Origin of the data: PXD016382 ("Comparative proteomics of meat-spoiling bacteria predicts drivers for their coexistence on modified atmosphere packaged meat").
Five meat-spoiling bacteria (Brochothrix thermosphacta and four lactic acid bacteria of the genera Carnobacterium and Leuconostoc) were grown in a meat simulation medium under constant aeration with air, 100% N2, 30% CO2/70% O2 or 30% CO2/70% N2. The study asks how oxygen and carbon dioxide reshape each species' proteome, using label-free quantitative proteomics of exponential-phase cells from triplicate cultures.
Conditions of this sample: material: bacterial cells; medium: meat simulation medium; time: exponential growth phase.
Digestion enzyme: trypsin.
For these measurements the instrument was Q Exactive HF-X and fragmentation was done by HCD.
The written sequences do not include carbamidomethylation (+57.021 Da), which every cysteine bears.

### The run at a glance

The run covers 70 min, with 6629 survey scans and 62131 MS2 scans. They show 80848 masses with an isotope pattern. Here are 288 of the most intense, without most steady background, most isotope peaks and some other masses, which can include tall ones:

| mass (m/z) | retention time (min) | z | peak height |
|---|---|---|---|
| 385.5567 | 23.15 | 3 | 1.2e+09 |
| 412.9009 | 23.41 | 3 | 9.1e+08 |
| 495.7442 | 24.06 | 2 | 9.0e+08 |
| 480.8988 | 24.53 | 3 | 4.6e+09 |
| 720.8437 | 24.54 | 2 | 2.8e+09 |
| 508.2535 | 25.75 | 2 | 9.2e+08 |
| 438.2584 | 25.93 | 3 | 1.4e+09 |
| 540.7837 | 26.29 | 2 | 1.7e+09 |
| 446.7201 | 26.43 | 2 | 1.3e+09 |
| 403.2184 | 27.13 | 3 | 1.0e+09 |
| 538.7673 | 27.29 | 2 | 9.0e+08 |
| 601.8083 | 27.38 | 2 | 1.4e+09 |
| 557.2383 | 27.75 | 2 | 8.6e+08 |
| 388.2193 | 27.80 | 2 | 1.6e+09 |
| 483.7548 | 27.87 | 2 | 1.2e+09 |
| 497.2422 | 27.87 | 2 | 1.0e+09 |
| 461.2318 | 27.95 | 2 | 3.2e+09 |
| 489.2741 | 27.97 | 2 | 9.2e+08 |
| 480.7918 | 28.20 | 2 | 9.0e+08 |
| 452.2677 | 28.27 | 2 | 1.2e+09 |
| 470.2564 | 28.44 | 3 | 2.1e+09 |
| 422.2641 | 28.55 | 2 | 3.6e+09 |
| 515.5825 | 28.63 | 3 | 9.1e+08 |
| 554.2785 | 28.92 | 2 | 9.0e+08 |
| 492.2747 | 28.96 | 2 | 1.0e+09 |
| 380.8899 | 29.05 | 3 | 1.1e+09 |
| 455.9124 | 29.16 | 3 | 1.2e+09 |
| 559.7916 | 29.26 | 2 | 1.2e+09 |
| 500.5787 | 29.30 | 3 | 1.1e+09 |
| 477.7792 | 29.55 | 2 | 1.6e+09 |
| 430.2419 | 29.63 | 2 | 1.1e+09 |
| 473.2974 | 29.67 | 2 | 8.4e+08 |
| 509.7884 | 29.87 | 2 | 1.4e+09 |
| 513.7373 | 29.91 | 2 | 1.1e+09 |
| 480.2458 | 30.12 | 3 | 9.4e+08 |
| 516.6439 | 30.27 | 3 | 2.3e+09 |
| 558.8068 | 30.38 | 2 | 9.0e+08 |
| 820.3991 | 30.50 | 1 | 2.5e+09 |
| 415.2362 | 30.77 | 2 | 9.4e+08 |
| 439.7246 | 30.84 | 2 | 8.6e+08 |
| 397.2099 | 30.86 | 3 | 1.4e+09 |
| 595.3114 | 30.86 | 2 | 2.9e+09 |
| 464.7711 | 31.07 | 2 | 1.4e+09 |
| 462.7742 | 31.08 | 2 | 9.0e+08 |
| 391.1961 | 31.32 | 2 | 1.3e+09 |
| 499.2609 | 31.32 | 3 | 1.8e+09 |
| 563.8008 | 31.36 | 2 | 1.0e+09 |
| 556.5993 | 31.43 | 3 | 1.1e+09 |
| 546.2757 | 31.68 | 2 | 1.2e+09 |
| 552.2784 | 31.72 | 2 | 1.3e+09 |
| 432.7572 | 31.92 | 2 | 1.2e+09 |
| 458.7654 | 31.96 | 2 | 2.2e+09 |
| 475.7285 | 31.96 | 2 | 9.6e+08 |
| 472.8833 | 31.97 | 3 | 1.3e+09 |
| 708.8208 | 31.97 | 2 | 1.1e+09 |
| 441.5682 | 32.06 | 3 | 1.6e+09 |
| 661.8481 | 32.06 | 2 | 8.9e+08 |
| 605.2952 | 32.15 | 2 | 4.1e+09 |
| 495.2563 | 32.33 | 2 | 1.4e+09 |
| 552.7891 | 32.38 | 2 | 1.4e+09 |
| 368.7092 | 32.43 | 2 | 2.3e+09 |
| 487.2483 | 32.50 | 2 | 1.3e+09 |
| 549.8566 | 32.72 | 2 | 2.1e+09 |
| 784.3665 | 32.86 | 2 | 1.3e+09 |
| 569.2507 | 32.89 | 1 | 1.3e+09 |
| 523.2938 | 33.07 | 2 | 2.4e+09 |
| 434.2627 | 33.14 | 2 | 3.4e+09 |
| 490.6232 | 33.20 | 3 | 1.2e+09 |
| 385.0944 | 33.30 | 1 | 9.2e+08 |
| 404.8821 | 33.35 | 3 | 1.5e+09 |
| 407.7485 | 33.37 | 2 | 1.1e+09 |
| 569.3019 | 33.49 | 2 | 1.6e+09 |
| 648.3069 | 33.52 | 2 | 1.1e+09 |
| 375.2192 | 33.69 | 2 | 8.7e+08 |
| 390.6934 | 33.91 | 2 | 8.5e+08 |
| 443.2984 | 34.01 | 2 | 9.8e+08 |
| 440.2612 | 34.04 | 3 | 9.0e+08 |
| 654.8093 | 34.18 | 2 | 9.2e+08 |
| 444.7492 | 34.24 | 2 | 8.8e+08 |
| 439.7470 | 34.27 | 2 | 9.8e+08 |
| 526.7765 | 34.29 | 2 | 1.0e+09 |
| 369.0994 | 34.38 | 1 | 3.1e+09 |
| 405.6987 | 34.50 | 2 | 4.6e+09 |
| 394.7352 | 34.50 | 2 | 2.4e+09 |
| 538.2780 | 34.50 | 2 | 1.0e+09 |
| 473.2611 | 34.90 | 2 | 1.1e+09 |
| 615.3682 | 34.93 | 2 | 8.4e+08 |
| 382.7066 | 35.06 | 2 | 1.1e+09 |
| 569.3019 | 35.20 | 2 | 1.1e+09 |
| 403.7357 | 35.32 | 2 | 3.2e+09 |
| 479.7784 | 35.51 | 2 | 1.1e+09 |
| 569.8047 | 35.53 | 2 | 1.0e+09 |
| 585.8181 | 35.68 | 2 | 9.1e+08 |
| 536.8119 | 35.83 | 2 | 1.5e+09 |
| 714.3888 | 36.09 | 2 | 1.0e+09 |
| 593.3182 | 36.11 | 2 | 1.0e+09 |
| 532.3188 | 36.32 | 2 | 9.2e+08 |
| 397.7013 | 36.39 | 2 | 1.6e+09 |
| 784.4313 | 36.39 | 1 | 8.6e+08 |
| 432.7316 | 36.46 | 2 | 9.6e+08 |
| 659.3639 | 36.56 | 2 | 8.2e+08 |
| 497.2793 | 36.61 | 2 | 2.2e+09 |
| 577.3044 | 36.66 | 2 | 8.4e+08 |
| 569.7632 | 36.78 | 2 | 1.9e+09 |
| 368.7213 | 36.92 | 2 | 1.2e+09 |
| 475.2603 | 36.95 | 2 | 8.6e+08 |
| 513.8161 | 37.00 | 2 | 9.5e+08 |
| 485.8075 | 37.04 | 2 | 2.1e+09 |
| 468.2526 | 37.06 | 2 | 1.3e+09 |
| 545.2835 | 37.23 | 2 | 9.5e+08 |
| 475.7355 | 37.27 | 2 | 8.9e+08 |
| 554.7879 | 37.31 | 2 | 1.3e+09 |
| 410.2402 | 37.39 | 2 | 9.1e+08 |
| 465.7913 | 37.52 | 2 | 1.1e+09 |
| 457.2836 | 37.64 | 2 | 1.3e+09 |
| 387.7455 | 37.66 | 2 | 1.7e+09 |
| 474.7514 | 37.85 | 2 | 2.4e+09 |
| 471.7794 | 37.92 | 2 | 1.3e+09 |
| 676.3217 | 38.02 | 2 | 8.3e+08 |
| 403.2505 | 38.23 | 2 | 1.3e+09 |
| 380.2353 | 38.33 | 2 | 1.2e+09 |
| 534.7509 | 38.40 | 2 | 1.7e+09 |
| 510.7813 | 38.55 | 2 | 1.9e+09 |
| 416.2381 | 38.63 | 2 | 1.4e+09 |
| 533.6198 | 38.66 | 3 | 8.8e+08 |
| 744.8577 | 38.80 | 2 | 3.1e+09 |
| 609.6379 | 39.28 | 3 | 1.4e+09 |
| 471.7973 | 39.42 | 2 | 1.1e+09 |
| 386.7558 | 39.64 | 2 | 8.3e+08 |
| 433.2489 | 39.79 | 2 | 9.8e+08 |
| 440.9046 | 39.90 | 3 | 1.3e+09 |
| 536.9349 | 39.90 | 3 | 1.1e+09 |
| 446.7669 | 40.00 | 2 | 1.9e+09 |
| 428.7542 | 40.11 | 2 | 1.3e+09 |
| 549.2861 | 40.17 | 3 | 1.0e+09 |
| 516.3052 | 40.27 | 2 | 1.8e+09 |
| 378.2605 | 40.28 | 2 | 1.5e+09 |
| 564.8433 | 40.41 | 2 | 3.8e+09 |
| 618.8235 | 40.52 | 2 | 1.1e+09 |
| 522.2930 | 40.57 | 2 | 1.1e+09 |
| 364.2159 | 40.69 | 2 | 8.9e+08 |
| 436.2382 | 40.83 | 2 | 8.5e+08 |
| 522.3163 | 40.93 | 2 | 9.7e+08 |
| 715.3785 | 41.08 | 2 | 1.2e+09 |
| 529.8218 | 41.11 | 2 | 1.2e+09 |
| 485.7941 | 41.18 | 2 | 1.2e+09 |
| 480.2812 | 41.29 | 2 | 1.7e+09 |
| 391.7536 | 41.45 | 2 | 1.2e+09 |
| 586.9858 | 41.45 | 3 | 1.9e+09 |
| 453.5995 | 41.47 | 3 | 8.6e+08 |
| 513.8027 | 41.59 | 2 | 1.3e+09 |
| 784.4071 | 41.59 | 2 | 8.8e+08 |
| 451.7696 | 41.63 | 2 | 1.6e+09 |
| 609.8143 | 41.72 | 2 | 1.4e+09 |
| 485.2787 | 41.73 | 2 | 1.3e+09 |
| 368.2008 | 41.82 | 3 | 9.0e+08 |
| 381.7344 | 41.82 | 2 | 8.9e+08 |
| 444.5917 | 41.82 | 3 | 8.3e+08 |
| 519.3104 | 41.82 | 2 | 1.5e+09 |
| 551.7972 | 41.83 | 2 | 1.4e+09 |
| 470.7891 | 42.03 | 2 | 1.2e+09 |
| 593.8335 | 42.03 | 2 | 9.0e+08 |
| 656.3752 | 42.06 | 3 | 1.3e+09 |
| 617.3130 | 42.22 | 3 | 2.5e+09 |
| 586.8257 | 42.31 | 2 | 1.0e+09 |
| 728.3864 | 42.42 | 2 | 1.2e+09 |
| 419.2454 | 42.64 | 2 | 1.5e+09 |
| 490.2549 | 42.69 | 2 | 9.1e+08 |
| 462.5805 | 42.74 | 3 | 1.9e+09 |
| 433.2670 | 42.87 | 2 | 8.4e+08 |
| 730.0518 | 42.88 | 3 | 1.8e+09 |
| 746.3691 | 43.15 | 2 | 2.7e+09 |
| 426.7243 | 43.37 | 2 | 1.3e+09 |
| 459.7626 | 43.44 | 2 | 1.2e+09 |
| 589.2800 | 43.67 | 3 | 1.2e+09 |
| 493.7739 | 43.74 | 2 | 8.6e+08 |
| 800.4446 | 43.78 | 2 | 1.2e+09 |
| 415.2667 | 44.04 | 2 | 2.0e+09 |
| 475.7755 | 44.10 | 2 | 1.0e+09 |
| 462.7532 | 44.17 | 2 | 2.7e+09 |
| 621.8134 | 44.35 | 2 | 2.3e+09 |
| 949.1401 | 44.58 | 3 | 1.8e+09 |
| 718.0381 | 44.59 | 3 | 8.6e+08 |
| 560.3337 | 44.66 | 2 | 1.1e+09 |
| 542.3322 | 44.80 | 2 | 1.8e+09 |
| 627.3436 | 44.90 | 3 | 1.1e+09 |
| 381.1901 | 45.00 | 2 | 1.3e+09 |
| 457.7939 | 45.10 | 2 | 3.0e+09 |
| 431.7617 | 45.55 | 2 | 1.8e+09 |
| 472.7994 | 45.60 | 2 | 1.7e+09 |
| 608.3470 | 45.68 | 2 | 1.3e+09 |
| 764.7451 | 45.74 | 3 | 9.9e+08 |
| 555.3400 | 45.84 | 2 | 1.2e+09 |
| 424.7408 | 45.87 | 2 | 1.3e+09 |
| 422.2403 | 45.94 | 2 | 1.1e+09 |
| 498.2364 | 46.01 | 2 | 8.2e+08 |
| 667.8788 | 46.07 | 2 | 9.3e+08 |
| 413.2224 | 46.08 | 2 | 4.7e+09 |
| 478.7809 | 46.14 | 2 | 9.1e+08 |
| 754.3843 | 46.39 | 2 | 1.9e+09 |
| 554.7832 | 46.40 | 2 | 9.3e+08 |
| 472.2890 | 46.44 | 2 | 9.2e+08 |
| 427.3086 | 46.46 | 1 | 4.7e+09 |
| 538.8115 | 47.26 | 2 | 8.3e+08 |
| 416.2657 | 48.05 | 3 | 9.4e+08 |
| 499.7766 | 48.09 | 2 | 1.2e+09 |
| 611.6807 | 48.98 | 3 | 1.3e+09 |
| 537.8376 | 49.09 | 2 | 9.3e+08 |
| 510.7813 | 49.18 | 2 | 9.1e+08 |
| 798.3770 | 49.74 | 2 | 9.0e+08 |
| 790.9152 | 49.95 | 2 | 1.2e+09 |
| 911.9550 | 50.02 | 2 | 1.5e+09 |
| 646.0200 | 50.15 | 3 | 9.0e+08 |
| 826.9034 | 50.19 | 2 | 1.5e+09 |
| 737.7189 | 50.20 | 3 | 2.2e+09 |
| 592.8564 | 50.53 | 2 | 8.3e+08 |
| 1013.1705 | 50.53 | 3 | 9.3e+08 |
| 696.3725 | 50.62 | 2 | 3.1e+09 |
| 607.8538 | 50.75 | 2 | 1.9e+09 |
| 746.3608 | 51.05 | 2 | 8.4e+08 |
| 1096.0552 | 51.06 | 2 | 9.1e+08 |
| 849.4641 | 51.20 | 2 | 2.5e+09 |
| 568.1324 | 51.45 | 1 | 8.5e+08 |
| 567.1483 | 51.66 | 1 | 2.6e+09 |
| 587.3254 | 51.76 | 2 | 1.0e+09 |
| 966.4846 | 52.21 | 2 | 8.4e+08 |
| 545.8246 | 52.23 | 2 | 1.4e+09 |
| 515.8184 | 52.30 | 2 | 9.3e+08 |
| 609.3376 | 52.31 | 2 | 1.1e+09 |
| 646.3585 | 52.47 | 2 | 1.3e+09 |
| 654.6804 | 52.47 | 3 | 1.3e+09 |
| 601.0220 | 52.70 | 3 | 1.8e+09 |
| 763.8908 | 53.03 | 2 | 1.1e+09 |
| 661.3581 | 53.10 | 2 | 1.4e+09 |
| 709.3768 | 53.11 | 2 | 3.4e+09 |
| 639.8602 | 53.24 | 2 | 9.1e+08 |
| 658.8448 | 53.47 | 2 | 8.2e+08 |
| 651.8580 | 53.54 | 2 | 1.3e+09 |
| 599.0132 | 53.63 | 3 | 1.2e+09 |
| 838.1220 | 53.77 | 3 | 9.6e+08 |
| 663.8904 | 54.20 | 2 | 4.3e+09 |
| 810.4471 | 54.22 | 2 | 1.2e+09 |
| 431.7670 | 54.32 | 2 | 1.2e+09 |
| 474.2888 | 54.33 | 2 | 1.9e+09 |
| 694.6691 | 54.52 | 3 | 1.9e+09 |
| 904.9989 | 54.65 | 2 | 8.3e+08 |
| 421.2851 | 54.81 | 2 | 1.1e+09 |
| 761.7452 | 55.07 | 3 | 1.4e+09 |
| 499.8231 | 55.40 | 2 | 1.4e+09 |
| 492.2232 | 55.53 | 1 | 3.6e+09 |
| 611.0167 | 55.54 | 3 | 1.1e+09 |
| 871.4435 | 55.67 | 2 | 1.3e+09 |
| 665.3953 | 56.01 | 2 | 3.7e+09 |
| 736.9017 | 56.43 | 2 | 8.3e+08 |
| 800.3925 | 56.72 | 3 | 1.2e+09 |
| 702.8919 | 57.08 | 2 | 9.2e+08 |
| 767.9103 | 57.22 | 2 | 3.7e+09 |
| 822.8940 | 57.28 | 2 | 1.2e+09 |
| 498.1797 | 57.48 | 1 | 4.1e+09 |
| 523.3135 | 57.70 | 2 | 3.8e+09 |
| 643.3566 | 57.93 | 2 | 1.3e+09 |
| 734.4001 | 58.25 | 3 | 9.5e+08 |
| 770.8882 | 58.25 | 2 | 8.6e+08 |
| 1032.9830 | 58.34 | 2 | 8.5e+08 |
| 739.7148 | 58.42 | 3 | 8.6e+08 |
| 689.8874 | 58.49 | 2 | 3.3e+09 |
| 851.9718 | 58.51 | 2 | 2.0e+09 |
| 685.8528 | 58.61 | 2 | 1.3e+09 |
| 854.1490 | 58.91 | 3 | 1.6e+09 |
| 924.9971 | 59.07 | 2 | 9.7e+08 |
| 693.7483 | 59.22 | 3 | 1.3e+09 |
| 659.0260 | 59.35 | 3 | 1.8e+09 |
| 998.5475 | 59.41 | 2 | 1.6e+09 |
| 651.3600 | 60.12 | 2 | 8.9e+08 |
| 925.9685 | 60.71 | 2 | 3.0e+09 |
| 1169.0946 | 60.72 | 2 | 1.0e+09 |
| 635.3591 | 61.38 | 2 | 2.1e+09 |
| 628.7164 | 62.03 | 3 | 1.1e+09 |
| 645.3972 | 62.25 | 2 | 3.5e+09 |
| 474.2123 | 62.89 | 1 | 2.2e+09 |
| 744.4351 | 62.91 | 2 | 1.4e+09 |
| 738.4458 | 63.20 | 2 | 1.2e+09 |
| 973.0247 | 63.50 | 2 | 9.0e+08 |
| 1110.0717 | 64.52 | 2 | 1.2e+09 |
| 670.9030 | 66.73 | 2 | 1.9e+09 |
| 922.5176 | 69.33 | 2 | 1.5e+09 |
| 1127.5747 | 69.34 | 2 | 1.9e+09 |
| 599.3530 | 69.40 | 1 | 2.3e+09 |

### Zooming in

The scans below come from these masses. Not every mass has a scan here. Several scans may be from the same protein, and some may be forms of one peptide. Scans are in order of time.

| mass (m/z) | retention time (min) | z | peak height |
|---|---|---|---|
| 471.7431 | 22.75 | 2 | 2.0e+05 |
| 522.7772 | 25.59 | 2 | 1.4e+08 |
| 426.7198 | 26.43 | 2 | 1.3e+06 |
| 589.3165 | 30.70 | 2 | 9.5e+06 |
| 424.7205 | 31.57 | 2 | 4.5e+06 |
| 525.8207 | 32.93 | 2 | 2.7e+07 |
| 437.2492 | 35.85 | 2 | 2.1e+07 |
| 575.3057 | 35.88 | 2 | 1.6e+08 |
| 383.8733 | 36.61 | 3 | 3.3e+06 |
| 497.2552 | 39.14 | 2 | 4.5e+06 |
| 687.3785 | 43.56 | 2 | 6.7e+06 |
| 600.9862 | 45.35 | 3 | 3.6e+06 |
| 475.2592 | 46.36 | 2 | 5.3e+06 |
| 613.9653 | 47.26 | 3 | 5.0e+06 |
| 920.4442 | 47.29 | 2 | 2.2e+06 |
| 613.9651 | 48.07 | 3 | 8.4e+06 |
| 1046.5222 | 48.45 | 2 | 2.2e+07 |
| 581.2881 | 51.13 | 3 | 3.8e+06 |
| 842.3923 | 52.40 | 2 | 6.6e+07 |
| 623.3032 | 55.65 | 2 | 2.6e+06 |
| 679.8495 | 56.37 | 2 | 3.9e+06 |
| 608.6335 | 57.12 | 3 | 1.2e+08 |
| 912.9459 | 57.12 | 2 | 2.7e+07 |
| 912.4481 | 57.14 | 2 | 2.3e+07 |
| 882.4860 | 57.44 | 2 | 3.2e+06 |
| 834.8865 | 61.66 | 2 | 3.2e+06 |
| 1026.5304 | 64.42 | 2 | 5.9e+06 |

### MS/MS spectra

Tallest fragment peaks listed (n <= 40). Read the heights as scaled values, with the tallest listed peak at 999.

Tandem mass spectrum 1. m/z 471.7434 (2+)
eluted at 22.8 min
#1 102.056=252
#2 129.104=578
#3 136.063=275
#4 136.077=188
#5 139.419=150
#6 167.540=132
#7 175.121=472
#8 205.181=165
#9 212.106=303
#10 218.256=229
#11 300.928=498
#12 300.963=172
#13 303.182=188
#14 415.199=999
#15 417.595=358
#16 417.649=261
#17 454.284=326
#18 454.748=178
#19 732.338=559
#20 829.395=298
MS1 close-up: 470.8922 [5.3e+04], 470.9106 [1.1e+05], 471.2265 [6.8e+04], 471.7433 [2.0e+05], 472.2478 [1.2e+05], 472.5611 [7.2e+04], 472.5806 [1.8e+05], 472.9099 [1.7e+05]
Peptide: no confident match

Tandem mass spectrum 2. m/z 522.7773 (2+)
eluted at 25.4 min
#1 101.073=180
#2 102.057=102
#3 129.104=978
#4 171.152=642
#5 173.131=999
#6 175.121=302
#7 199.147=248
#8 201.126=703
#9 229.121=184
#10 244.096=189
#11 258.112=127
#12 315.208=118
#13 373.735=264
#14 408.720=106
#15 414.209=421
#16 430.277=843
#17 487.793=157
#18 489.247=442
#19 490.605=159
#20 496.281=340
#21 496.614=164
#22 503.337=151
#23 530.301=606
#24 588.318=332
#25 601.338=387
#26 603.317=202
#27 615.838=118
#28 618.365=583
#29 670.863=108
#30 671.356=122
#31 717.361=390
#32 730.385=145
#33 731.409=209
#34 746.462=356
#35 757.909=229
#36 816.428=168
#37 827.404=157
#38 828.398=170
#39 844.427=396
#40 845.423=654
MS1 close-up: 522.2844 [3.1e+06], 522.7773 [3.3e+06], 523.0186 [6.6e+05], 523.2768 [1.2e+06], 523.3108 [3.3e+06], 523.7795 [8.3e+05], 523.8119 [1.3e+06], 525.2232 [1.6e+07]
Peptide: SLNEAPTNAK (0.99)
Protein: ABC transporter substrate-binding protein (RAK27_12835, A0AAW9K7Y4)
What each peak is: 530.301 [y5] | 601.338 [y6] | 730.385 [y7] | 844.427 [y8] | 201.126 [b2] | 827.404 [b8] | 129.104 [y1-H2O] | 414.209 [y8-NH3²⁺] | 173.131 [a2] | 102.057 [imm E]
Likely interfering peptide: VVQEVGQER, charge 2, m/z 522.29; its peaks: 175.121 [y1] | 199.147 [b2] | 489.247 [y4] | 588.318 [y5] | 717.361 [y6] | 845.423 [y7]

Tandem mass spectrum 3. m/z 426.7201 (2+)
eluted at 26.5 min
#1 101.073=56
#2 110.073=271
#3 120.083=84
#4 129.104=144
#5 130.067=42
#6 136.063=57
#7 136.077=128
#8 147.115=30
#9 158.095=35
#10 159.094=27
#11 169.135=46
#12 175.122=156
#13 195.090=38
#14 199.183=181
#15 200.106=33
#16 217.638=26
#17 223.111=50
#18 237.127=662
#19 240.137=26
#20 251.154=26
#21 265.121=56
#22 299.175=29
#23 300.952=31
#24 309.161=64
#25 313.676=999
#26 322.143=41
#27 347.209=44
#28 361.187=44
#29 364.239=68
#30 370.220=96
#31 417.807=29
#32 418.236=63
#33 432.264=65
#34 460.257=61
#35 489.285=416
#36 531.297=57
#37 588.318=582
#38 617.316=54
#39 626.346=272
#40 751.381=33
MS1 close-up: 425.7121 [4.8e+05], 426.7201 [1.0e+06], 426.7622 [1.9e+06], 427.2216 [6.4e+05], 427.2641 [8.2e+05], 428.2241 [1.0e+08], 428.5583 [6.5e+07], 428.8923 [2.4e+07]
Peptide: TYGAVADR (0.99)
Protein: ABC transporter substrate-binding protein (RAK27_12835, A0AAW9K7Y4)
What each peak is: 175.122 [y1] | 361.187 [y3] | 460.257 [y4] | 531.297 [y5] | 588.318 [y6] | 751.381 [y7] | 265.121 [b2] | 322.143 [b3] | 158.095 [y1-NH3] | 237.127 [a2] | 299.175 [int GAVA] | 136.077 [imm Y]

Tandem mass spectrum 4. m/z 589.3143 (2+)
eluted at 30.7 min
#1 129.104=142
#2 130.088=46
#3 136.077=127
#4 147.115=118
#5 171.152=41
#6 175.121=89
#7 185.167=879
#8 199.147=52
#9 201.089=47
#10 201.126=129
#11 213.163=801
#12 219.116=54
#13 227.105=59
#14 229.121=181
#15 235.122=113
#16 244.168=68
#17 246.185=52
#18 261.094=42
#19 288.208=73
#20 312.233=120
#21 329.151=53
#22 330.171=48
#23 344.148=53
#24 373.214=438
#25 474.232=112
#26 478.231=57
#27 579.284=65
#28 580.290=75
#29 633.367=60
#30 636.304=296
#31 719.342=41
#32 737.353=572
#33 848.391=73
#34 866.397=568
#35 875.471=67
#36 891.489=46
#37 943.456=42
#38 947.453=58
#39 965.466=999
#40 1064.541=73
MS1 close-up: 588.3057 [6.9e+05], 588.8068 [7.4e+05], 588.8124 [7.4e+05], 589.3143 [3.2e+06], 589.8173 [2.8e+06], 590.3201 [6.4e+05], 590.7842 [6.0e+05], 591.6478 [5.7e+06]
Peptide: IVVETGTSSER (0.99)
Protein: ABC transporter substrate-binding protein (RAK27_12835, A0AAW9K7Y4)
What each peak is: 175.121 [y1] | 478.231 [y4] | 579.284 [y5] | 636.304 [y6] | 737.353 [y7] | 866.397 [y8] | 965.466 [y9] | 1064.541 [y10] | 213.163 [b2] | 312.233 [b3] | 719.342 [y7-H2O] | 848.391 [y8-H2O] | 947.453 [y9-H2O] | 474.232 [y9-H2O²⁺] | 185.167 [a2] | 171.152 [int VV-CO] | 199.147 [int VV] | 201.126 [int VE-CO] | 229.121 [int VE] | 330.171 [int VET]

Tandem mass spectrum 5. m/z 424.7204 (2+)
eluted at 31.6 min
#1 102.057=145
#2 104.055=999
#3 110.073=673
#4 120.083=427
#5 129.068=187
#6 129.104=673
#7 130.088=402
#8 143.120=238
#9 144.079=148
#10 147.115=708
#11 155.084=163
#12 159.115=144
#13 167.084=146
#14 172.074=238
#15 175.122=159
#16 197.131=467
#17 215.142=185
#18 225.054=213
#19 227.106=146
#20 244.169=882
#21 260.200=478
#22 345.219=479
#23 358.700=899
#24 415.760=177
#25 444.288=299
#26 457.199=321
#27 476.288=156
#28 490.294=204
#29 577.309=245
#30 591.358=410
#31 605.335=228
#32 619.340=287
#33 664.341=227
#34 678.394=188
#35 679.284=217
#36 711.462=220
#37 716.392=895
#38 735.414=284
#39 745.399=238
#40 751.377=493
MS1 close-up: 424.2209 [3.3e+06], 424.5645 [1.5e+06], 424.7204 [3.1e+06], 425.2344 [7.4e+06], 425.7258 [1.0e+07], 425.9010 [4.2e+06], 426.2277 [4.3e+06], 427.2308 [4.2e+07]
Peptide: MPETEIK picked at isotope +1 (0.75); something unlisted (0.25)
What each peak is: 147.115 [y1] | 260.200 [y2] | 490.294 [y4] | 619.340 [y5] | 716.392 [y6] | 358.700 [y6²⁺] | 129.104 [y1-H2O] | 130.088 [y1-NH3] | 457.199 [int PETE] | 102.057 [imm E] | 104.055 [imm M]
Likely interfering peptide: NGSFVTPK, charge 2, m/z 425.23; its peaks: 172.074 [b2] | 244.169 [y2] | 345.219 [y3] | 444.288 [y4] | 591.358 [y5] | 678.394 [y6] | 735.414 [y7]

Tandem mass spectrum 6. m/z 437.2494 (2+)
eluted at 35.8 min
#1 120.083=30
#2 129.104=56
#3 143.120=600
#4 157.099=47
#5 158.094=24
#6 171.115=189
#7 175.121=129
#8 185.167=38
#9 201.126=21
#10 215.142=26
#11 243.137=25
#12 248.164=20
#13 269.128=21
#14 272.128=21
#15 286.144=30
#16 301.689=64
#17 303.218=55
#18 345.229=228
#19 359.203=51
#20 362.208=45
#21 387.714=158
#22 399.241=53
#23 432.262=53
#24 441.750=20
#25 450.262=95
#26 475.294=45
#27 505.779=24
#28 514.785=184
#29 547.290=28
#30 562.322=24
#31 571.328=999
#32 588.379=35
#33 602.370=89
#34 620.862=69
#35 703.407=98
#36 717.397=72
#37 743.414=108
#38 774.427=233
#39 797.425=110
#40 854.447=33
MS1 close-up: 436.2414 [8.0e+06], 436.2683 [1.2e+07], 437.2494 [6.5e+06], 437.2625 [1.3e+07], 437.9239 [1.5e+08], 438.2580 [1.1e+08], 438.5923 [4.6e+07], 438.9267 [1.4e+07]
Peptide: VGDGIEKR (0.99)
Protein: Elongation factor Ts (tsf, A0AAW9JZS4)
What each peak is: 175.121 [y1] | 303.218 [y2] | 432.262 [y3] | 602.370 [y5] | 301.689 [y5²⁺] | 717.397 [y6] | 359.203 [y6²⁺] | 774.427 [y7] | 387.714 [y7²⁺] | 157.099 [b2] | 272.128 [b3] | 158.094 [y1-NH3] | 129.104 [a2]

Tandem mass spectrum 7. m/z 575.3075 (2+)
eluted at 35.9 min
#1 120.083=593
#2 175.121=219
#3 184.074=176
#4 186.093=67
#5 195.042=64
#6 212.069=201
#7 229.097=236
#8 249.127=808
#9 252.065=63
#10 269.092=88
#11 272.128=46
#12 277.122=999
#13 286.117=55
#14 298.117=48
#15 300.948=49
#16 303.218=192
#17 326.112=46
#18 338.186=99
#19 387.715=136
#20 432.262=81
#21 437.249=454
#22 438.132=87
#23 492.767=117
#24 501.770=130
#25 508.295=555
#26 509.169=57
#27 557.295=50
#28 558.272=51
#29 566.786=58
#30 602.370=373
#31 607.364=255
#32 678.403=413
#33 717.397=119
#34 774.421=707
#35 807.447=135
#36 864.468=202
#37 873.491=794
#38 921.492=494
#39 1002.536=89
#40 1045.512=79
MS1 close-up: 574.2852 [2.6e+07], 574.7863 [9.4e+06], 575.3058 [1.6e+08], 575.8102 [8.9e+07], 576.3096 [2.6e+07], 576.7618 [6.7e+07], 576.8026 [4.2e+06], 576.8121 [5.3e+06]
Against scan 6, the neutral mass is about 276.12 Da heavier. The two peak together, so the shorter may have broken off the longer in the ion source. Shared peaks include scan 6's y1, y2, y3, y5, y6, y7 and y7²⁺.
Peptide: FEVGDGIEKR (0.99)
Protein: Elongation factor Ts (tsf, A0AAW9JZS4)
What each peak is: 175.121 [y1] | 303.218 [y2] | 432.262 [y3] | 602.370 [y5] | 717.397 [y6] | 774.421 [y7] | 387.715 [y7²⁺] | 873.491 [y8] | 437.249 [y8²⁺] | 1002.536 [y9] | 501.770 [y9²⁺] | 277.122 [b2] | 492.767 [y9-H2O²⁺] | 249.127 [a2] | 272.128 [int VGD] | 120.083 [imm F]
Likely interfering peptide: NNGGEAVGLYR, charge 2, m/z 575.29; its peaks: 229.097 [b2] | 286.117 [b3] | 338.186 [y2] | 508.295 [y4] | 607.364 [y5] | 678.403 [y6] | 807.447 [y7] | 864.468 [y8] | 921.492 [y9]

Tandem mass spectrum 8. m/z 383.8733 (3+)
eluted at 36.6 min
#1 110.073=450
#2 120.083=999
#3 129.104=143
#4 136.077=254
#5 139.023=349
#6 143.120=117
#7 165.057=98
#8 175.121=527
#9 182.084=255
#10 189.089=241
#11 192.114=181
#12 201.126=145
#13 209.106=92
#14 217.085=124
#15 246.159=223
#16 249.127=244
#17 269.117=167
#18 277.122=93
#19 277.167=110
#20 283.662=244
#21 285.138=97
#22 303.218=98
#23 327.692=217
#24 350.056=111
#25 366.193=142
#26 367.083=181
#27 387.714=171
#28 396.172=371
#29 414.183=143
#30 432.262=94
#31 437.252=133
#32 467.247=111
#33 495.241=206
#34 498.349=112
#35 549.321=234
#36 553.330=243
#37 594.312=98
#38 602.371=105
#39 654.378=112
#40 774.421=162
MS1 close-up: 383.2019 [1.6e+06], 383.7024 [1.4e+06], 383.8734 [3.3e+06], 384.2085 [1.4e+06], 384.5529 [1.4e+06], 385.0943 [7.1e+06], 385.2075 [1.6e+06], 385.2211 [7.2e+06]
Same neutral mass as scan 7, at another charge. Recurring here: scan 7's b2, y1, y2, y3, y5, y7, y7²⁺ and y8²⁺.
Peptide: FEVGDGIEKR (0.99)
Protein: Elongation factor Ts (tsf, A0AAW9JZS4)
What each peak is: 175.121 [y1] | 303.218 [y2] | 432.262 [y3] | 602.371 [y5] | 774.421 [y7] | 387.714 [y7²⁺] | 437.252 [y8²⁺] | 277.122 [b2] | 249.127 [a2] | 120.083 [imm F]

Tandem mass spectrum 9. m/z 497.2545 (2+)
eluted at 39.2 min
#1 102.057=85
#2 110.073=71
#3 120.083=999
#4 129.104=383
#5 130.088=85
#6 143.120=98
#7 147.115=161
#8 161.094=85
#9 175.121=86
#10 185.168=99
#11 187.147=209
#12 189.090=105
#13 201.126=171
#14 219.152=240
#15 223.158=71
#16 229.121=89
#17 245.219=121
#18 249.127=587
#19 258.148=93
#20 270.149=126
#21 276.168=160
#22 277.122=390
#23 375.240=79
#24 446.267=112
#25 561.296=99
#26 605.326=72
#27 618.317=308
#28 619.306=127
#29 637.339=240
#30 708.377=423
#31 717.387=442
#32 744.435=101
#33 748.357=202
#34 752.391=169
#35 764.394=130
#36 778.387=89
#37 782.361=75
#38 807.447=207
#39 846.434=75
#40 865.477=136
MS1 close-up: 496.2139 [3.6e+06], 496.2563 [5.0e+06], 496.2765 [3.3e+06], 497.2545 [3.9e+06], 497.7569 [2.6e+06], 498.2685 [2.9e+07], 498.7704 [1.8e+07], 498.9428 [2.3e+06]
Against scan 8, this peptide measures about 156.10 Da lighter. Shared peaks include that scan's b2. Moved by the same mass: that scan's y2 to 147.115 (y1 here), y5 to 446.267 (y4 here), y7 to 618.317 (y6 here).
Peptide: FEVGDGIEK (0.99)
Protein: Elongation factor Ts (tsf, A0AAW9JZS4)
What each peak is: 147.115 [y1] | 446.267 [y4] | 561.296 [y5] | 618.317 [y6] | 717.387 [y7] | 846.434 [y8] | 277.122 [b2] | 129.104 [y1-H2O] | 130.088 [y1-NH3] | 258.148 [y2-H2O] | 249.127 [a2] | 201.126 [int EV-CO] | 229.121 [int EV] | 102.057 [imm E] | 120.083 [imm F]

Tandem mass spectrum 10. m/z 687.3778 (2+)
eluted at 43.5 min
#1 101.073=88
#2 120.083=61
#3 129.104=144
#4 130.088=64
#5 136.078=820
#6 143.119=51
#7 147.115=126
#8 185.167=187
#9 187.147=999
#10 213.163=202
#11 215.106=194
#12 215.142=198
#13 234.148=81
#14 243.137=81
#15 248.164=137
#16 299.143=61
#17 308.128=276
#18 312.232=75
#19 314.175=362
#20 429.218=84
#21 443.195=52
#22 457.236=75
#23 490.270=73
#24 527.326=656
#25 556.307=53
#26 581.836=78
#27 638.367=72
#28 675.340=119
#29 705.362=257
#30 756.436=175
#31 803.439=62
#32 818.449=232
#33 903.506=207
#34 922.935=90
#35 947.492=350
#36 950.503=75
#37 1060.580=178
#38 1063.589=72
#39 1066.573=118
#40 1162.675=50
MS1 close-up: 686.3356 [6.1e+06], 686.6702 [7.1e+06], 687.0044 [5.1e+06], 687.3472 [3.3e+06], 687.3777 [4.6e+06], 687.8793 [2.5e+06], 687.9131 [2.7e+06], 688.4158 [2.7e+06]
Peptide: VDVIELSQSNAAK (0.99)
Protein: ABC transporter substrate-binding protein (RAK27_12835, A0AAW9K7Y4)
What each peak is: 147.115 [y1] | 490.270 [y5] | 705.362 [y7] | 818.449 [y8] | 947.492 [y9] | 1060.580 [y10] | 215.106 [b2] | 314.175 [b3] | 556.307 [b5] | 129.104 [y1-H2O] | 130.088 [y1-NH3] | 457.236 [int DVIE] | 101.073 [imm Q]
Likely interfering peptide: SGYYFTQPPVSK, charge 2, m/z 687.35; its peaks: 234.148 [y2] | 308.128 [b3] | 527.326 [y5] | 756.436 [y7] | 903.506 [y8] | 1066.573 [y9]

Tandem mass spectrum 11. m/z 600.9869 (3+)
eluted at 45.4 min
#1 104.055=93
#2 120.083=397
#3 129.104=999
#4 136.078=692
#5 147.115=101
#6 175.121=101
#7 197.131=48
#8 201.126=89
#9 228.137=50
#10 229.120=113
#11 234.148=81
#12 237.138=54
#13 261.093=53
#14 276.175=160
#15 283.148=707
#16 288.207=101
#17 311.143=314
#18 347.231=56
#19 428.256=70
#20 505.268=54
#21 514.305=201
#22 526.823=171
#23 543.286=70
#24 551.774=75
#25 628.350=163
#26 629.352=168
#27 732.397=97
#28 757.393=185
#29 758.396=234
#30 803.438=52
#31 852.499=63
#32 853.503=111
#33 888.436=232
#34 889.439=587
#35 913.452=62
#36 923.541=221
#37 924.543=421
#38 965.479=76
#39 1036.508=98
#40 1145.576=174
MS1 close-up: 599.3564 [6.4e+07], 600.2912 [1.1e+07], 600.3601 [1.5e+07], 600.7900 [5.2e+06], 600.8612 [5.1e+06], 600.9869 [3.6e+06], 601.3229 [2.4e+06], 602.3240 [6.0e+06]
Peptide: IDAEKVPNMANLTDAAK (0.90)
Protein: ABC transporter substrate-binding protein (RAK27_12835, A0AAW9K7Y4)
What each peak is: 147.115 [y1] | 505.268 [y5] | 732.397 [y7] | 803.438 [y8] | 1145.576 [y11] | 229.120 [b2] | 129.104 [y1-H2O] | 201.126 [a2] | 104.055 [imm M]

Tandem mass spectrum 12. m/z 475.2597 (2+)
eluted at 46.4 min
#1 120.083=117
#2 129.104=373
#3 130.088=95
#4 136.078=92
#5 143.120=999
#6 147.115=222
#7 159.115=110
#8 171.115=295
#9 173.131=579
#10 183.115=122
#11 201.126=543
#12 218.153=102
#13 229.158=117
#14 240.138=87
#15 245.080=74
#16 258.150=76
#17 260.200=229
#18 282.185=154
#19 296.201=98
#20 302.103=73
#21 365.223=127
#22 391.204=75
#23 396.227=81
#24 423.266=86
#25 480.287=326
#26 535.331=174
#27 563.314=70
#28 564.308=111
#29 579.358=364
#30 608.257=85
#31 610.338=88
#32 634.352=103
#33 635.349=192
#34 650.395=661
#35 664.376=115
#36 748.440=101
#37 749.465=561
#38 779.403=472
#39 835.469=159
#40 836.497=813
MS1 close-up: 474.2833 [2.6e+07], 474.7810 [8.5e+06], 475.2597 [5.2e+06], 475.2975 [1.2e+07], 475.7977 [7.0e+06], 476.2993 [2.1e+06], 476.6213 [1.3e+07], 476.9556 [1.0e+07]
Peptide: GLDEGLFAK (0.99)
Protein: ABC transporter substrate-binding protein (RAK27_12835, A0AAW9K7Y4)
What each peak is: 147.115 [y1] | 218.153 [y2] | 365.223 [y3] | 535.331 [y5] | 664.376 [y6] | 779.403 [y7] | 171.115 [b2] | 129.104 [y1-H2O] | 130.088 [y1-NH3] | 201.126 [y2-NH3] | 143.120 [a2] | 258.150 [a3] | 302.103 [int DEG] | 120.083 [imm F]

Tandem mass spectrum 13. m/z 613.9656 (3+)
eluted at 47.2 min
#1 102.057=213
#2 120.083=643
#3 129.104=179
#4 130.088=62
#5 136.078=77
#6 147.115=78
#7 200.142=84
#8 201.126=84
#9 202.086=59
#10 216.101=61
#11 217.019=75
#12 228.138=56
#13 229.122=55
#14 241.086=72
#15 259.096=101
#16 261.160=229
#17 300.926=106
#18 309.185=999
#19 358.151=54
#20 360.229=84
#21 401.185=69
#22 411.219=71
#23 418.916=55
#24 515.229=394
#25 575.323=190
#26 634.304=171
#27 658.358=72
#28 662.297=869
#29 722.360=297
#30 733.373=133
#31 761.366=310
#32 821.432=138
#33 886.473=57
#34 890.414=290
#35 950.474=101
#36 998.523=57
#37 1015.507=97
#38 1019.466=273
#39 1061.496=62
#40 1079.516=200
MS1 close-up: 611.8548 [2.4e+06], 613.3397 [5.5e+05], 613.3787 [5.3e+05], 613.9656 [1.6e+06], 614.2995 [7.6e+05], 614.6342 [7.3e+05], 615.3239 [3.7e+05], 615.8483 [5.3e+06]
Peptide: REDNFVEEVM[Oxidation]SQVNK (0.99)
Protein: Elongation factor Ts (tsf, A0AAW9JZS4)
What each peak is: 147.115 [y1] | 261.160 [y2] | 360.229 [y3] | 575.323 [y5] | 722.360 [y6] | 821.432 [y7] | 411.219 [y7²⁺] | 950.474 [y8] | 1079.516 [y9] | 401.185 [b3] | 515.229 [b4] | 662.297 [b5] | 761.366 [b6] | 890.414 [b7] | 1019.466 [b8] | 129.104 [y1-H2O] | 130.088 [y1-NH3] | 658.358 [y6-CH4SO] | 886.473 [y8-CH4SO] | 634.304 [a5] | 733.373 [a6] | 200.142 [int QV-CO] | 201.126 [int VE-CO] | 216.101 [int SQ] | 228.138 [int QV] | 229.122 [int VE] | 241.086 [int EE-H2O] | 259.096 [int EE] | 102.057 [imm E] | 120.083 [imm F]

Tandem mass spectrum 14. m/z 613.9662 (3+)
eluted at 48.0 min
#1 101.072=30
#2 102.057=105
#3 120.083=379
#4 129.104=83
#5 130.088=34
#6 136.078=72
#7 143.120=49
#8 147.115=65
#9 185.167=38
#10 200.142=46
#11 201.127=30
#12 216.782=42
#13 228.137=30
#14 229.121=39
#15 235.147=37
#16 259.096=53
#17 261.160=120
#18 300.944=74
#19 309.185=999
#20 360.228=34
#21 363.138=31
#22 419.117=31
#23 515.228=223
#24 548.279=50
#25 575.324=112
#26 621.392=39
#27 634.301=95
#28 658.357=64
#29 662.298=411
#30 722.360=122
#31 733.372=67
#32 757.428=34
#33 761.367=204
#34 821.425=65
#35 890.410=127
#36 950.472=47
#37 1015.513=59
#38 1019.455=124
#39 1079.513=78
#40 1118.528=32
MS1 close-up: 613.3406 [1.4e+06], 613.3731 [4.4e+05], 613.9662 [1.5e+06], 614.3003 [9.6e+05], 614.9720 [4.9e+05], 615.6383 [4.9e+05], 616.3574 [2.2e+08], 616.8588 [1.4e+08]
The same precursor as scan 13. The peaks in common include scan 13's y1, y2, y3, y5, y6, y7, y8 and y9.
Peptide: REDNFVEEVM[Oxidation]SQVNK (0.99)
Protein: Elongation factor Ts (tsf, A0AAW9JZS4)
What each peak is: 147.115 [y1] | 261.160 [y2] | 360.228 [y3] | 575.324 [y5] | 722.360 [y6] | 821.425 [y7] | 950.472 [y8] | 1079.513 [y9] | 515.228 [b4] | 662.298 [b5] | 761.367 [b6] | 890.410 [b7] | 1019.455 [b8] | 1118.528 [b9] | 129.104 [y1-H2O] | 130.088 [y1-NH3] | 658.357 [y6-CH4SO] | 757.428 [y7-CH4SO] | 1015.513 [y9-CH4SO] | 634.301 [a5] | 733.372 [a6] | 200.142 [int QV-CO] | 201.127 [int VE-CO] | 228.137 [int QV] | 229.121 [int VE] | 259.096 [int EE] | 363.138 [int M[Oxidation]SQ] | 101.072 [imm Q] | 102.057 [imm E] | 120.083 [imm F]

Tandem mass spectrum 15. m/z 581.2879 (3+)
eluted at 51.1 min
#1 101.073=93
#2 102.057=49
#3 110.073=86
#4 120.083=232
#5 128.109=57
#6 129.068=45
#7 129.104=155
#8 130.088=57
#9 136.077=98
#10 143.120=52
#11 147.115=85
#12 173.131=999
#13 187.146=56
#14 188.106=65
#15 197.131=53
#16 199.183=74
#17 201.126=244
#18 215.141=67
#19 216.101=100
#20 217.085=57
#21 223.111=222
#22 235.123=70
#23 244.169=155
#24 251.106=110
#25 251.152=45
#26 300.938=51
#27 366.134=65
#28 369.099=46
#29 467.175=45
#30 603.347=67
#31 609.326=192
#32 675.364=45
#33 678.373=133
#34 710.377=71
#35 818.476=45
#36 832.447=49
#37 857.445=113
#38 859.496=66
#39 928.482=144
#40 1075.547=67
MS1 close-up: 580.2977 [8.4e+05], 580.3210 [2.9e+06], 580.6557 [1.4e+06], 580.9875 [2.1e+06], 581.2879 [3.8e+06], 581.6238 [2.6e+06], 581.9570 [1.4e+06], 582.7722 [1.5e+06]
Peptide: TVSYDTFAFTPHMPK (0.99)
Protein: Glycoside hydrolase family 13 protein (RAK27_08040, A0AAW9JPM0)
What each peak is: 147.115 [y1] | 244.169 [y2] | 609.326 [y5] | 710.377 [y6] | 857.445 [y7] | 928.482 [y8] | 1075.547 [y9] | 201.126 [b2] | 129.104 [y1-H2O] | 130.088 [y1-NH3] | 173.131 [a2] | 217.085 [int DT] | 223.111 [int SY-CO] | 235.123 [int PH] | 251.106 [int SY] | 366.134 [int SYD] | 110.073 [imm H] | 120.083 [imm F] | 136.077 [imm Y]

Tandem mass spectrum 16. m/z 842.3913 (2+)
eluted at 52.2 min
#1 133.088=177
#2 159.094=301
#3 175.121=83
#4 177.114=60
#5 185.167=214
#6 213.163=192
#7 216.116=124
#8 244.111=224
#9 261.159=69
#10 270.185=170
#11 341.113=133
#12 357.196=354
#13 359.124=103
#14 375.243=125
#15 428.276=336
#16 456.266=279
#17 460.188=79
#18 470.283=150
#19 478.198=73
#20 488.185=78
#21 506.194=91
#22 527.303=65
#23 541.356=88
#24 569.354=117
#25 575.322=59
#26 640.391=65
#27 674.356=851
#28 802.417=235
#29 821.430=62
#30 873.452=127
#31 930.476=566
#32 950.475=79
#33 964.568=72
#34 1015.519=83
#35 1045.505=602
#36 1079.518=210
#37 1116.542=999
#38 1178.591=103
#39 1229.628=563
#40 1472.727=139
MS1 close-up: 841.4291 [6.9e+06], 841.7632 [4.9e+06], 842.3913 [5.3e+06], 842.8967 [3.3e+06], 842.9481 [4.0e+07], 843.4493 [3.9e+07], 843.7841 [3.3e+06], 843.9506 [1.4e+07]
Against scan 13, this peptide measures about 156.11 Da lighter. Shared peaks include scan 13's y2, y5, y7, y8 and y9. Moved by the same mass: that scan's b4 to 359.124 (b3 here), b5 to 506.194 (b4 here).
Peptide: EDNFVEEVM[Oxidation]SQVNK (0.90)
Protein: Elongation factor Ts (tsf, A0AAW9JZS4)
What each peak is: 261.159 [y2] | 575.322 [y5] | 821.430 [y7] | 950.475 [y8] | 1079.518 [y9] | 1178.591 [y10] | 359.124 [b3] | 506.194 [b4] | 1015.519 [y9-CH4SO] | 341.113 [b3-H2O] | 488.185 [b4-H2O] | 478.198 [a4]

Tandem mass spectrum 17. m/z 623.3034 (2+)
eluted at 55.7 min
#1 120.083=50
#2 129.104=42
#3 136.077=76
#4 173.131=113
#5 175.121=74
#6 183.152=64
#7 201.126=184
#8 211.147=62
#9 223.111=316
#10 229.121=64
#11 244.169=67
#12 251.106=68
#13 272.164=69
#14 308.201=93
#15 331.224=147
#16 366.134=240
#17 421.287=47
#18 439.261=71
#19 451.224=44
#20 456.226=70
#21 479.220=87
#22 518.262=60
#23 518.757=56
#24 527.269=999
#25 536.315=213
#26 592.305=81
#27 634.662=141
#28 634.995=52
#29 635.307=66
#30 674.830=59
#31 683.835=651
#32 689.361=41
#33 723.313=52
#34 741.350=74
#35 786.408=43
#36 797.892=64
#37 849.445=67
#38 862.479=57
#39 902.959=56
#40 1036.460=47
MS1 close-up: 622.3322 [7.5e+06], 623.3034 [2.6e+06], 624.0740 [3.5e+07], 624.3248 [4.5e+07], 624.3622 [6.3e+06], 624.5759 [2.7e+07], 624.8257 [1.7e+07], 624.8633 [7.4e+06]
Peptide: QDLTMFDFTK (0.60); something unlisted (0.40)
Protein: Glycoside hydrolase family 13 protein (RAK27_08040, A0AAW9JPM0), if the peptide is right
What each peak is: 129.104 [y1-H2O] | 120.083 [imm F]

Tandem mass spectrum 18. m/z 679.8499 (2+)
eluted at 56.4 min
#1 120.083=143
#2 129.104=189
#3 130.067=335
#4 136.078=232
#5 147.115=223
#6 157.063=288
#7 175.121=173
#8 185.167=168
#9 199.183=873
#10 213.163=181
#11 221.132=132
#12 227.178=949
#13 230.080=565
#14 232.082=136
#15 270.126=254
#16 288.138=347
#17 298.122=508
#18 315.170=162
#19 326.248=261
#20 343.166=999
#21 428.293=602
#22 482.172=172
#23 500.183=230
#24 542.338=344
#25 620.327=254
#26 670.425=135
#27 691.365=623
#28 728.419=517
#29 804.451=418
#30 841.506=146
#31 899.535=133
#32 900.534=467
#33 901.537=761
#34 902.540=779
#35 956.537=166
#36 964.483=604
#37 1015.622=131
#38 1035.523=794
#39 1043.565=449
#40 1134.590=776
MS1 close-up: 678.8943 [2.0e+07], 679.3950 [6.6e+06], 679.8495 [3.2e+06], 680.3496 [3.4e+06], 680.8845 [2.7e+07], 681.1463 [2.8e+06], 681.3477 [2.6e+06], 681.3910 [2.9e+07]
Peptide: EWSDLWNPALK (0.99)
Protein: ABC transporter substrate-binding protein (RAK27_12835, A0AAW9K7Y4)
What each peak is: 147.115 [y1] | 428.293 [y4] | 542.338 [y5] | 728.419 [y6] | 841.506 [y7] | 956.537 [y8] | 1043.565 [y9] | 129.104 [y1-H2O] | 298.122 [b2-H2O] | 500.183 [b4-H2O] | 288.138 [a2]

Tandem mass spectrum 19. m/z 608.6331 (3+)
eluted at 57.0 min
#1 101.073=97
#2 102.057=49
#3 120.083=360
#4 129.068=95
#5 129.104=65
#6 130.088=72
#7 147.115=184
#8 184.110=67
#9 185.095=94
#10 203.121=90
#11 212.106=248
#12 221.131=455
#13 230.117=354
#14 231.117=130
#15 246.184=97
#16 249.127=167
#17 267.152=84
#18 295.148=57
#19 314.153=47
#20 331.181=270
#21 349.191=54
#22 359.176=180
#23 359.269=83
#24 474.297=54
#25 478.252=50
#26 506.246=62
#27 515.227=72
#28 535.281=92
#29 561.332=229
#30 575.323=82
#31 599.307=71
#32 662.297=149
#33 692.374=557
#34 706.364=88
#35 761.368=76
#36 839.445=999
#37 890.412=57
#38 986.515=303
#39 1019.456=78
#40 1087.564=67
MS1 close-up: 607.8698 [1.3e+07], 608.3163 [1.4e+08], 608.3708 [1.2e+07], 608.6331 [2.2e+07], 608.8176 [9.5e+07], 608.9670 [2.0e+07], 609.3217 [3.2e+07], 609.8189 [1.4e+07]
Compared with scan 13, this peptide measures about 16.00 Da lighter. Shared peaks include that scan's b4, b5, b6, b7, b8, y1 and y5. Shifted by that mass: scan 13's y6 to 706.364.
Peptide: REDNFVEEVMSQVNK (0.98)
Protein: Elongation factor Ts (tsf, A0AAW9JZS4)
What each peak is: 147.115 [y1] | 575.323 [y5] | 706.364 [y6] | 515.227 [b4] | 662.297 [b5] | 761.368 [b6] | 890.412 [b7] | 1019.456 [b8] | 129.104 [y1-H2O] | 130.088 [y1-NH3] | 101.073 [imm Q] | 102.057 [imm E] | 120.083 [imm F]
Likely interfering peptide: GATFFMSDLVK, charge 2, m/z 608.32; its peaks: 129.068 [b2] | 230.117 [b3] | 246.184 [y2] | 359.269 [y3] | 474.297 [y4] | 561.332 [y5] | 692.374 [y6] | 839.445 [y7] | 986.515 [y8] | 1087.564 [y9]

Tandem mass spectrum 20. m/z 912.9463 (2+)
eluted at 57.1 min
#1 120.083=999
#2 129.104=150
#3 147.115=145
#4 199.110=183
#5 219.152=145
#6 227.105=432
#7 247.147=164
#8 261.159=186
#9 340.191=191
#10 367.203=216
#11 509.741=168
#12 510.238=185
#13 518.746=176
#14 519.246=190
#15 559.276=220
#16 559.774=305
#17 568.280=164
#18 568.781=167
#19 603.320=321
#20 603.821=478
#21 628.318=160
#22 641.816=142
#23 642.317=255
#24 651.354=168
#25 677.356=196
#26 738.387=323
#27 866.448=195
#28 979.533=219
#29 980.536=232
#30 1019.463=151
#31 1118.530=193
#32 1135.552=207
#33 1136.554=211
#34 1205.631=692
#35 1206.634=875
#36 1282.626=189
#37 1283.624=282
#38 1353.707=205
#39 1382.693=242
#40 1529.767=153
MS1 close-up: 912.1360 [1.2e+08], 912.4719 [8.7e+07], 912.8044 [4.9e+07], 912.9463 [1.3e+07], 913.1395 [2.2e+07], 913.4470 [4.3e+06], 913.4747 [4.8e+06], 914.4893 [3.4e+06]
Peptide: REDNFVEEVMSQVNK picked at isotope +1 (0.45); something unlisted (0.55)
Protein: Elongation factor Ts (tsf, A0AAW9JZS4), if the peptide is right
What each peak is: 147.115 [y1] | 261.159 [y2] | 1118.530 [b9] | 120.083 [imm F]

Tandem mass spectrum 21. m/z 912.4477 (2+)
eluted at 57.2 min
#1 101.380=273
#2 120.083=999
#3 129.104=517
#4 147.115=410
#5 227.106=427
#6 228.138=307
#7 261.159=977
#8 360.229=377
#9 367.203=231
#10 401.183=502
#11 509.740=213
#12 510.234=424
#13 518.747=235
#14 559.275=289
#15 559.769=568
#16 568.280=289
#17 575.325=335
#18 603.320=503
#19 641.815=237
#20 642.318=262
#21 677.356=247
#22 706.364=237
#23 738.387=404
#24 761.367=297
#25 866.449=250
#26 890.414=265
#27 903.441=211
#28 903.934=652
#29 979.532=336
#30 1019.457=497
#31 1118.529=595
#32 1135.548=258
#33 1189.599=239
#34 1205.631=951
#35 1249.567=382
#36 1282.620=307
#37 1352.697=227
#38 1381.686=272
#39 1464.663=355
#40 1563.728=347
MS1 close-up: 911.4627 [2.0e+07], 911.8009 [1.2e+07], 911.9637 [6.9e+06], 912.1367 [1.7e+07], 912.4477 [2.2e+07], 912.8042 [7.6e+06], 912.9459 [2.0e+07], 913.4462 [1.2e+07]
The same neutral mass as scan 19, at another charge and at about the same time. The peaks in common include that scan's b6, b7, b8, y1, y5 and y6.
Peptide: REDNFVEEVMSQVNK (0.99)
Protein: Elongation factor Ts (tsf, A0AAW9JZS4)
What each peak is: 147.115 [y1] | 261.159 [y2] | 360.229 [y3] | 575.325 [y5] | 706.364 [y6] | 401.183 [b3] | 761.367 [b6] | 890.414 [b7] | 1019.457 [b8] | 510.234 [b8²⁺] | 1118.529 [b9] | 559.769 [b9²⁺] | 1249.567 [b10] | 1464.663 [b12] | 1563.728 [b13] | 129.104 [y1-H2O] | 903.441 [parent-H2O²⁺] | 903.934 [parent-NH3²⁺] | 228.138 [int QV] | 120.083 [imm F]
Likely interfering peptide: APDSEVAGHATVFVFPELQSGNIGYK, charge 3, m/z 911.80; its peaks: 367.203 [y3] | 738.387 [y7] | 866.449 [y8] | 979.532 [y9] | 1135.548 [b12] | 1205.631 [y11] | 1282.620 [b13] | 1352.697 [y12] | 1381.686 [b14]

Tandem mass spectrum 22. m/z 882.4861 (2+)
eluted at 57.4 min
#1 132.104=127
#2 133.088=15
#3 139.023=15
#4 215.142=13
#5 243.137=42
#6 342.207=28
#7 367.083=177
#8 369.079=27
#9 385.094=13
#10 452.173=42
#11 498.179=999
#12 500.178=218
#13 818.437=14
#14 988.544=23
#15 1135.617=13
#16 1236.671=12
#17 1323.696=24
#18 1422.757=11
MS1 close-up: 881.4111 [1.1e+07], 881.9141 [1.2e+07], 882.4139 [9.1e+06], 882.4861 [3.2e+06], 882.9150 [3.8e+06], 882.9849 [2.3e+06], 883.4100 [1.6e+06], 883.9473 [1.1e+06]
Peptide: ELVVSTFGLSEDIVQK (0.90)
Protein: ABC transporter substrate-binding protein (RAK27_12835, A0AAW9K7Y4)
What each peak is: 818.437 [y7] | 988.544 [y9] | 1135.617 [y10] | 1236.671 [y11] | 1323.696 [y12] | 1422.757 [y13] | 243.137 [b2] | 342.207 [b3] | 215.142 [a2]

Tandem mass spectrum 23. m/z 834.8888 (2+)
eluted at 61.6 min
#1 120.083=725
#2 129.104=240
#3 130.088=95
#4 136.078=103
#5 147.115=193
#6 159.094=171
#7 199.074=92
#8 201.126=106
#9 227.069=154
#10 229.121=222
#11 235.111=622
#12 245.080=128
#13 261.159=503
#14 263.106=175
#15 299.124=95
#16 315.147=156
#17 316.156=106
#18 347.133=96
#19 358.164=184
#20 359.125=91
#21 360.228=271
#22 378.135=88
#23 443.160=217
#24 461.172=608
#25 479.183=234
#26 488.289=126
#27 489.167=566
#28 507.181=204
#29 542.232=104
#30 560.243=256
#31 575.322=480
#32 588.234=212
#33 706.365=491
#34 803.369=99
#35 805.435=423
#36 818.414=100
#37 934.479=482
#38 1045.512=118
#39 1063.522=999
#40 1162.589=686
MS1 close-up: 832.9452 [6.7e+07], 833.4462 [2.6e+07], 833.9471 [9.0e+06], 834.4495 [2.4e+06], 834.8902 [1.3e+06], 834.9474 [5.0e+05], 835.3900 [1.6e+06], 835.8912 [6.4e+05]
Against scan 19, this peptide measures about 155.11 Da lighter. The peaks in common include that scan's y1, y5 and y6. Shifted by that mass: scan 19's b5 to 507.181 (b4 here).
Peptide: EDN[Deamidated]FVEEVMSQVNK (0.85); something unlisted (0.15)
Protein: Elongation factor Ts (tsf, A0AAW9JZS4)
What each peak is: 147.115 [y1] | 261.159 [y2] | 360.228 [y3] | 488.289 [y4] | 575.322 [y5] | 706.365 [y6] | 805.435 [y7] | 934.479 [y8] | 1063.522 [y9] | 1162.589 [y10] | 245.080 [b2] | 507.181 [b4] | 129.104 [y1-H2O] | 130.088 [y1-NH3] | 1045.512 [y9-H2O] | 227.069 [b2-H2O] | 489.167 [b4-H2O] | 588.234 [b5-H2O] | 479.183 [a4] | 201.126 [int VE-CO] | 229.121 [int VE] | 235.111 [int N[Deamidated]F-CO] | 263.106 [int N[Deamidated]F] | 358.164 [int VEE] | 378.135 [int DN[Deamidated]F] | 120.083 [imm F]

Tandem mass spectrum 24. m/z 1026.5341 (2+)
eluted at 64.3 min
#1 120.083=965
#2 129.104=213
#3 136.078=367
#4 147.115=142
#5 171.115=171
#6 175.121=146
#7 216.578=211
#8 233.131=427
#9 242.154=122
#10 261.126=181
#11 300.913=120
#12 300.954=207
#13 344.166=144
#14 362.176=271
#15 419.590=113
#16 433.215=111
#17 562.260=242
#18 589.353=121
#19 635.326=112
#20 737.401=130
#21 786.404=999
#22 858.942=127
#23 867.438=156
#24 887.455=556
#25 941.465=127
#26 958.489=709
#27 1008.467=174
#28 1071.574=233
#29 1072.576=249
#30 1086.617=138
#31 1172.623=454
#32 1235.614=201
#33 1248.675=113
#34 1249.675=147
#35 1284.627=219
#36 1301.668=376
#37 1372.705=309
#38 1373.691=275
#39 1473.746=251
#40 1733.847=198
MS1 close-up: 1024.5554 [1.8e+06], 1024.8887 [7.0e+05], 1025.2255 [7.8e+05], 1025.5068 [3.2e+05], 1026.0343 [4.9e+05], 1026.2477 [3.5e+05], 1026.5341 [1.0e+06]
Peptide: GIFPYTAETLATPGYFFR picked at isotope +1 (0.99)
Protein: Glycoside hydrolase family 13 protein (RAK27_08040, A0AAW9JPM0)
What each peak is: 175.121 [y1] | 786.404 [y6] | 887.455 [y7] | 958.489 [y8] | 1071.574 [y9] | 1172.623 [y10] | 1301.668 [y11] | 1372.705 [y12] | 1473.746 [y13] | 867.438 [y15²⁺] | 171.115 [b2] | 941.465 [y8-NH3] | 233.131 [int PY-CO] | 261.126 [int PY] | 344.166 [int PYT-H2O] | 362.176 [int PYT] | 433.215 [int PYTA] | 562.260 [int PYTAE] | 120.083 [imm F] | 136.078 [imm Y] | 1072.576 [y9+i]

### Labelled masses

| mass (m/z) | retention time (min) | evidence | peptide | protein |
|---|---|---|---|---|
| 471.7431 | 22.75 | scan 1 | unlabelled | - |
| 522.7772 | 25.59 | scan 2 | SLNEAPTNAK | ABC transporter substrate-binding protein (A0AAW9K7Y4) |
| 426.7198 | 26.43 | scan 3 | TYGAVADR | ABC transporter substrate-binding protein (A0AAW9K7Y4) |
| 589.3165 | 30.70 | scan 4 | IVVETGTSSER | ABC transporter substrate-binding protein (A0AAW9K7Y4) |
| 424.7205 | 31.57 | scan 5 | MPETEIK picked at isotope +1 (uncertain) | - |
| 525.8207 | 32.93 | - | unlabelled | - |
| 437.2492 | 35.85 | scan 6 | VGDGIEKR | tsf |
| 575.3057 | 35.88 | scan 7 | FEVGDGIEKR | tsf |
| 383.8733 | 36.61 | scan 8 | FEVGDGIEKR | tsf |
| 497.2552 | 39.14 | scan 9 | FEVGDGIEK | tsf |
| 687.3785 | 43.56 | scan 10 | VDVIELSQSNAAK | ABC transporter substrate-binding protein (A0AAW9K7Y4) |
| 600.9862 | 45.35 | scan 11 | IDAEKVPNMANLTDAAK | ABC transporter substrate-binding protein (A0AAW9K7Y4) |
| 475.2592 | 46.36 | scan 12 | GLDEGLFAK | ABC transporter substrate-binding protein (A0AAW9K7Y4) |
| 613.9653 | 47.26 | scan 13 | REDNFVEEVM[Oxidation]SQVNK | tsf |
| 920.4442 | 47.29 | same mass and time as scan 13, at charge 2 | REDNFVEEVM[Oxidation]SQVNK | tsf |
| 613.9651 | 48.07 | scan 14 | REDNFVEEVM[Oxidation]SQVNK | tsf |
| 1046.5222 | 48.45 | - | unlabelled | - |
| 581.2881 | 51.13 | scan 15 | TVSYDTFAFTPHMPK | Glycoside hydrolase family 13 protein (A0AAW9JPM0) |
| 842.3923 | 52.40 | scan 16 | EDNFVEEVM[Oxidation]SQVNK | tsf |
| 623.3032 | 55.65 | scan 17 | QDLTMFDFTK (uncertain) | Glycoside hydrolase family 13 protein (A0AAW9JPM0), if the peptide is right |
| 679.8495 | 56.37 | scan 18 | EWSDLWNPALK | ABC transporter substrate-binding protein (A0AAW9K7Y4) |
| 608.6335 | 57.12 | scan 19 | REDNFVEEVMSQVNK | tsf |
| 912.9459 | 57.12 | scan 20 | REDNFVEEVMSQVNK picked at isotope +1 (only a guess) | tsf, if the peptide is right |
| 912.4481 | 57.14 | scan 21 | REDNFVEEVMSQVNK | tsf |
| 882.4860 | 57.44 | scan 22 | ELVVSTFGLSEDIVQK | ABC transporter substrate-binding protein (A0AAW9K7Y4) |
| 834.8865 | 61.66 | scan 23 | EDN[Deamidated]FVEEVMSQVNK | tsf |
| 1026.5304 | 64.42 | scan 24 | GIFPYTAETLATPGYFFR picked at isotope +1 | Glycoside hydrolase family 13 protein (A0AAW9JPM0) |

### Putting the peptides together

- Scans 2, 3, 4, 10, 11, 12, 18 and 22: 8 peptides of ABC transporter substrate-binding protein (RAK27_12835, A0AAW9K7Y4). These scans cover residues 35-50, 64-74, 86-124, 155-165, 298-307 and 319-326 of its 352 residues.
- Scans 6, 7, 8, 9, 13, 14, 16, 19, 21 and 23: 5 peptides of Elongation factor Ts (tsf, A0AAW9JZS4). These scans cover residues 270-293 of its 293 residues. Scan 20 may belong here too.
- Scans 15 and 24: 2 peptides of Glycoside hydrolase family 13 protein (RAK27_08040, A0AAW9JPM0). These scans cover residues 102-119 and 295-309 of its 592 residues. Scan 17 may belong here too.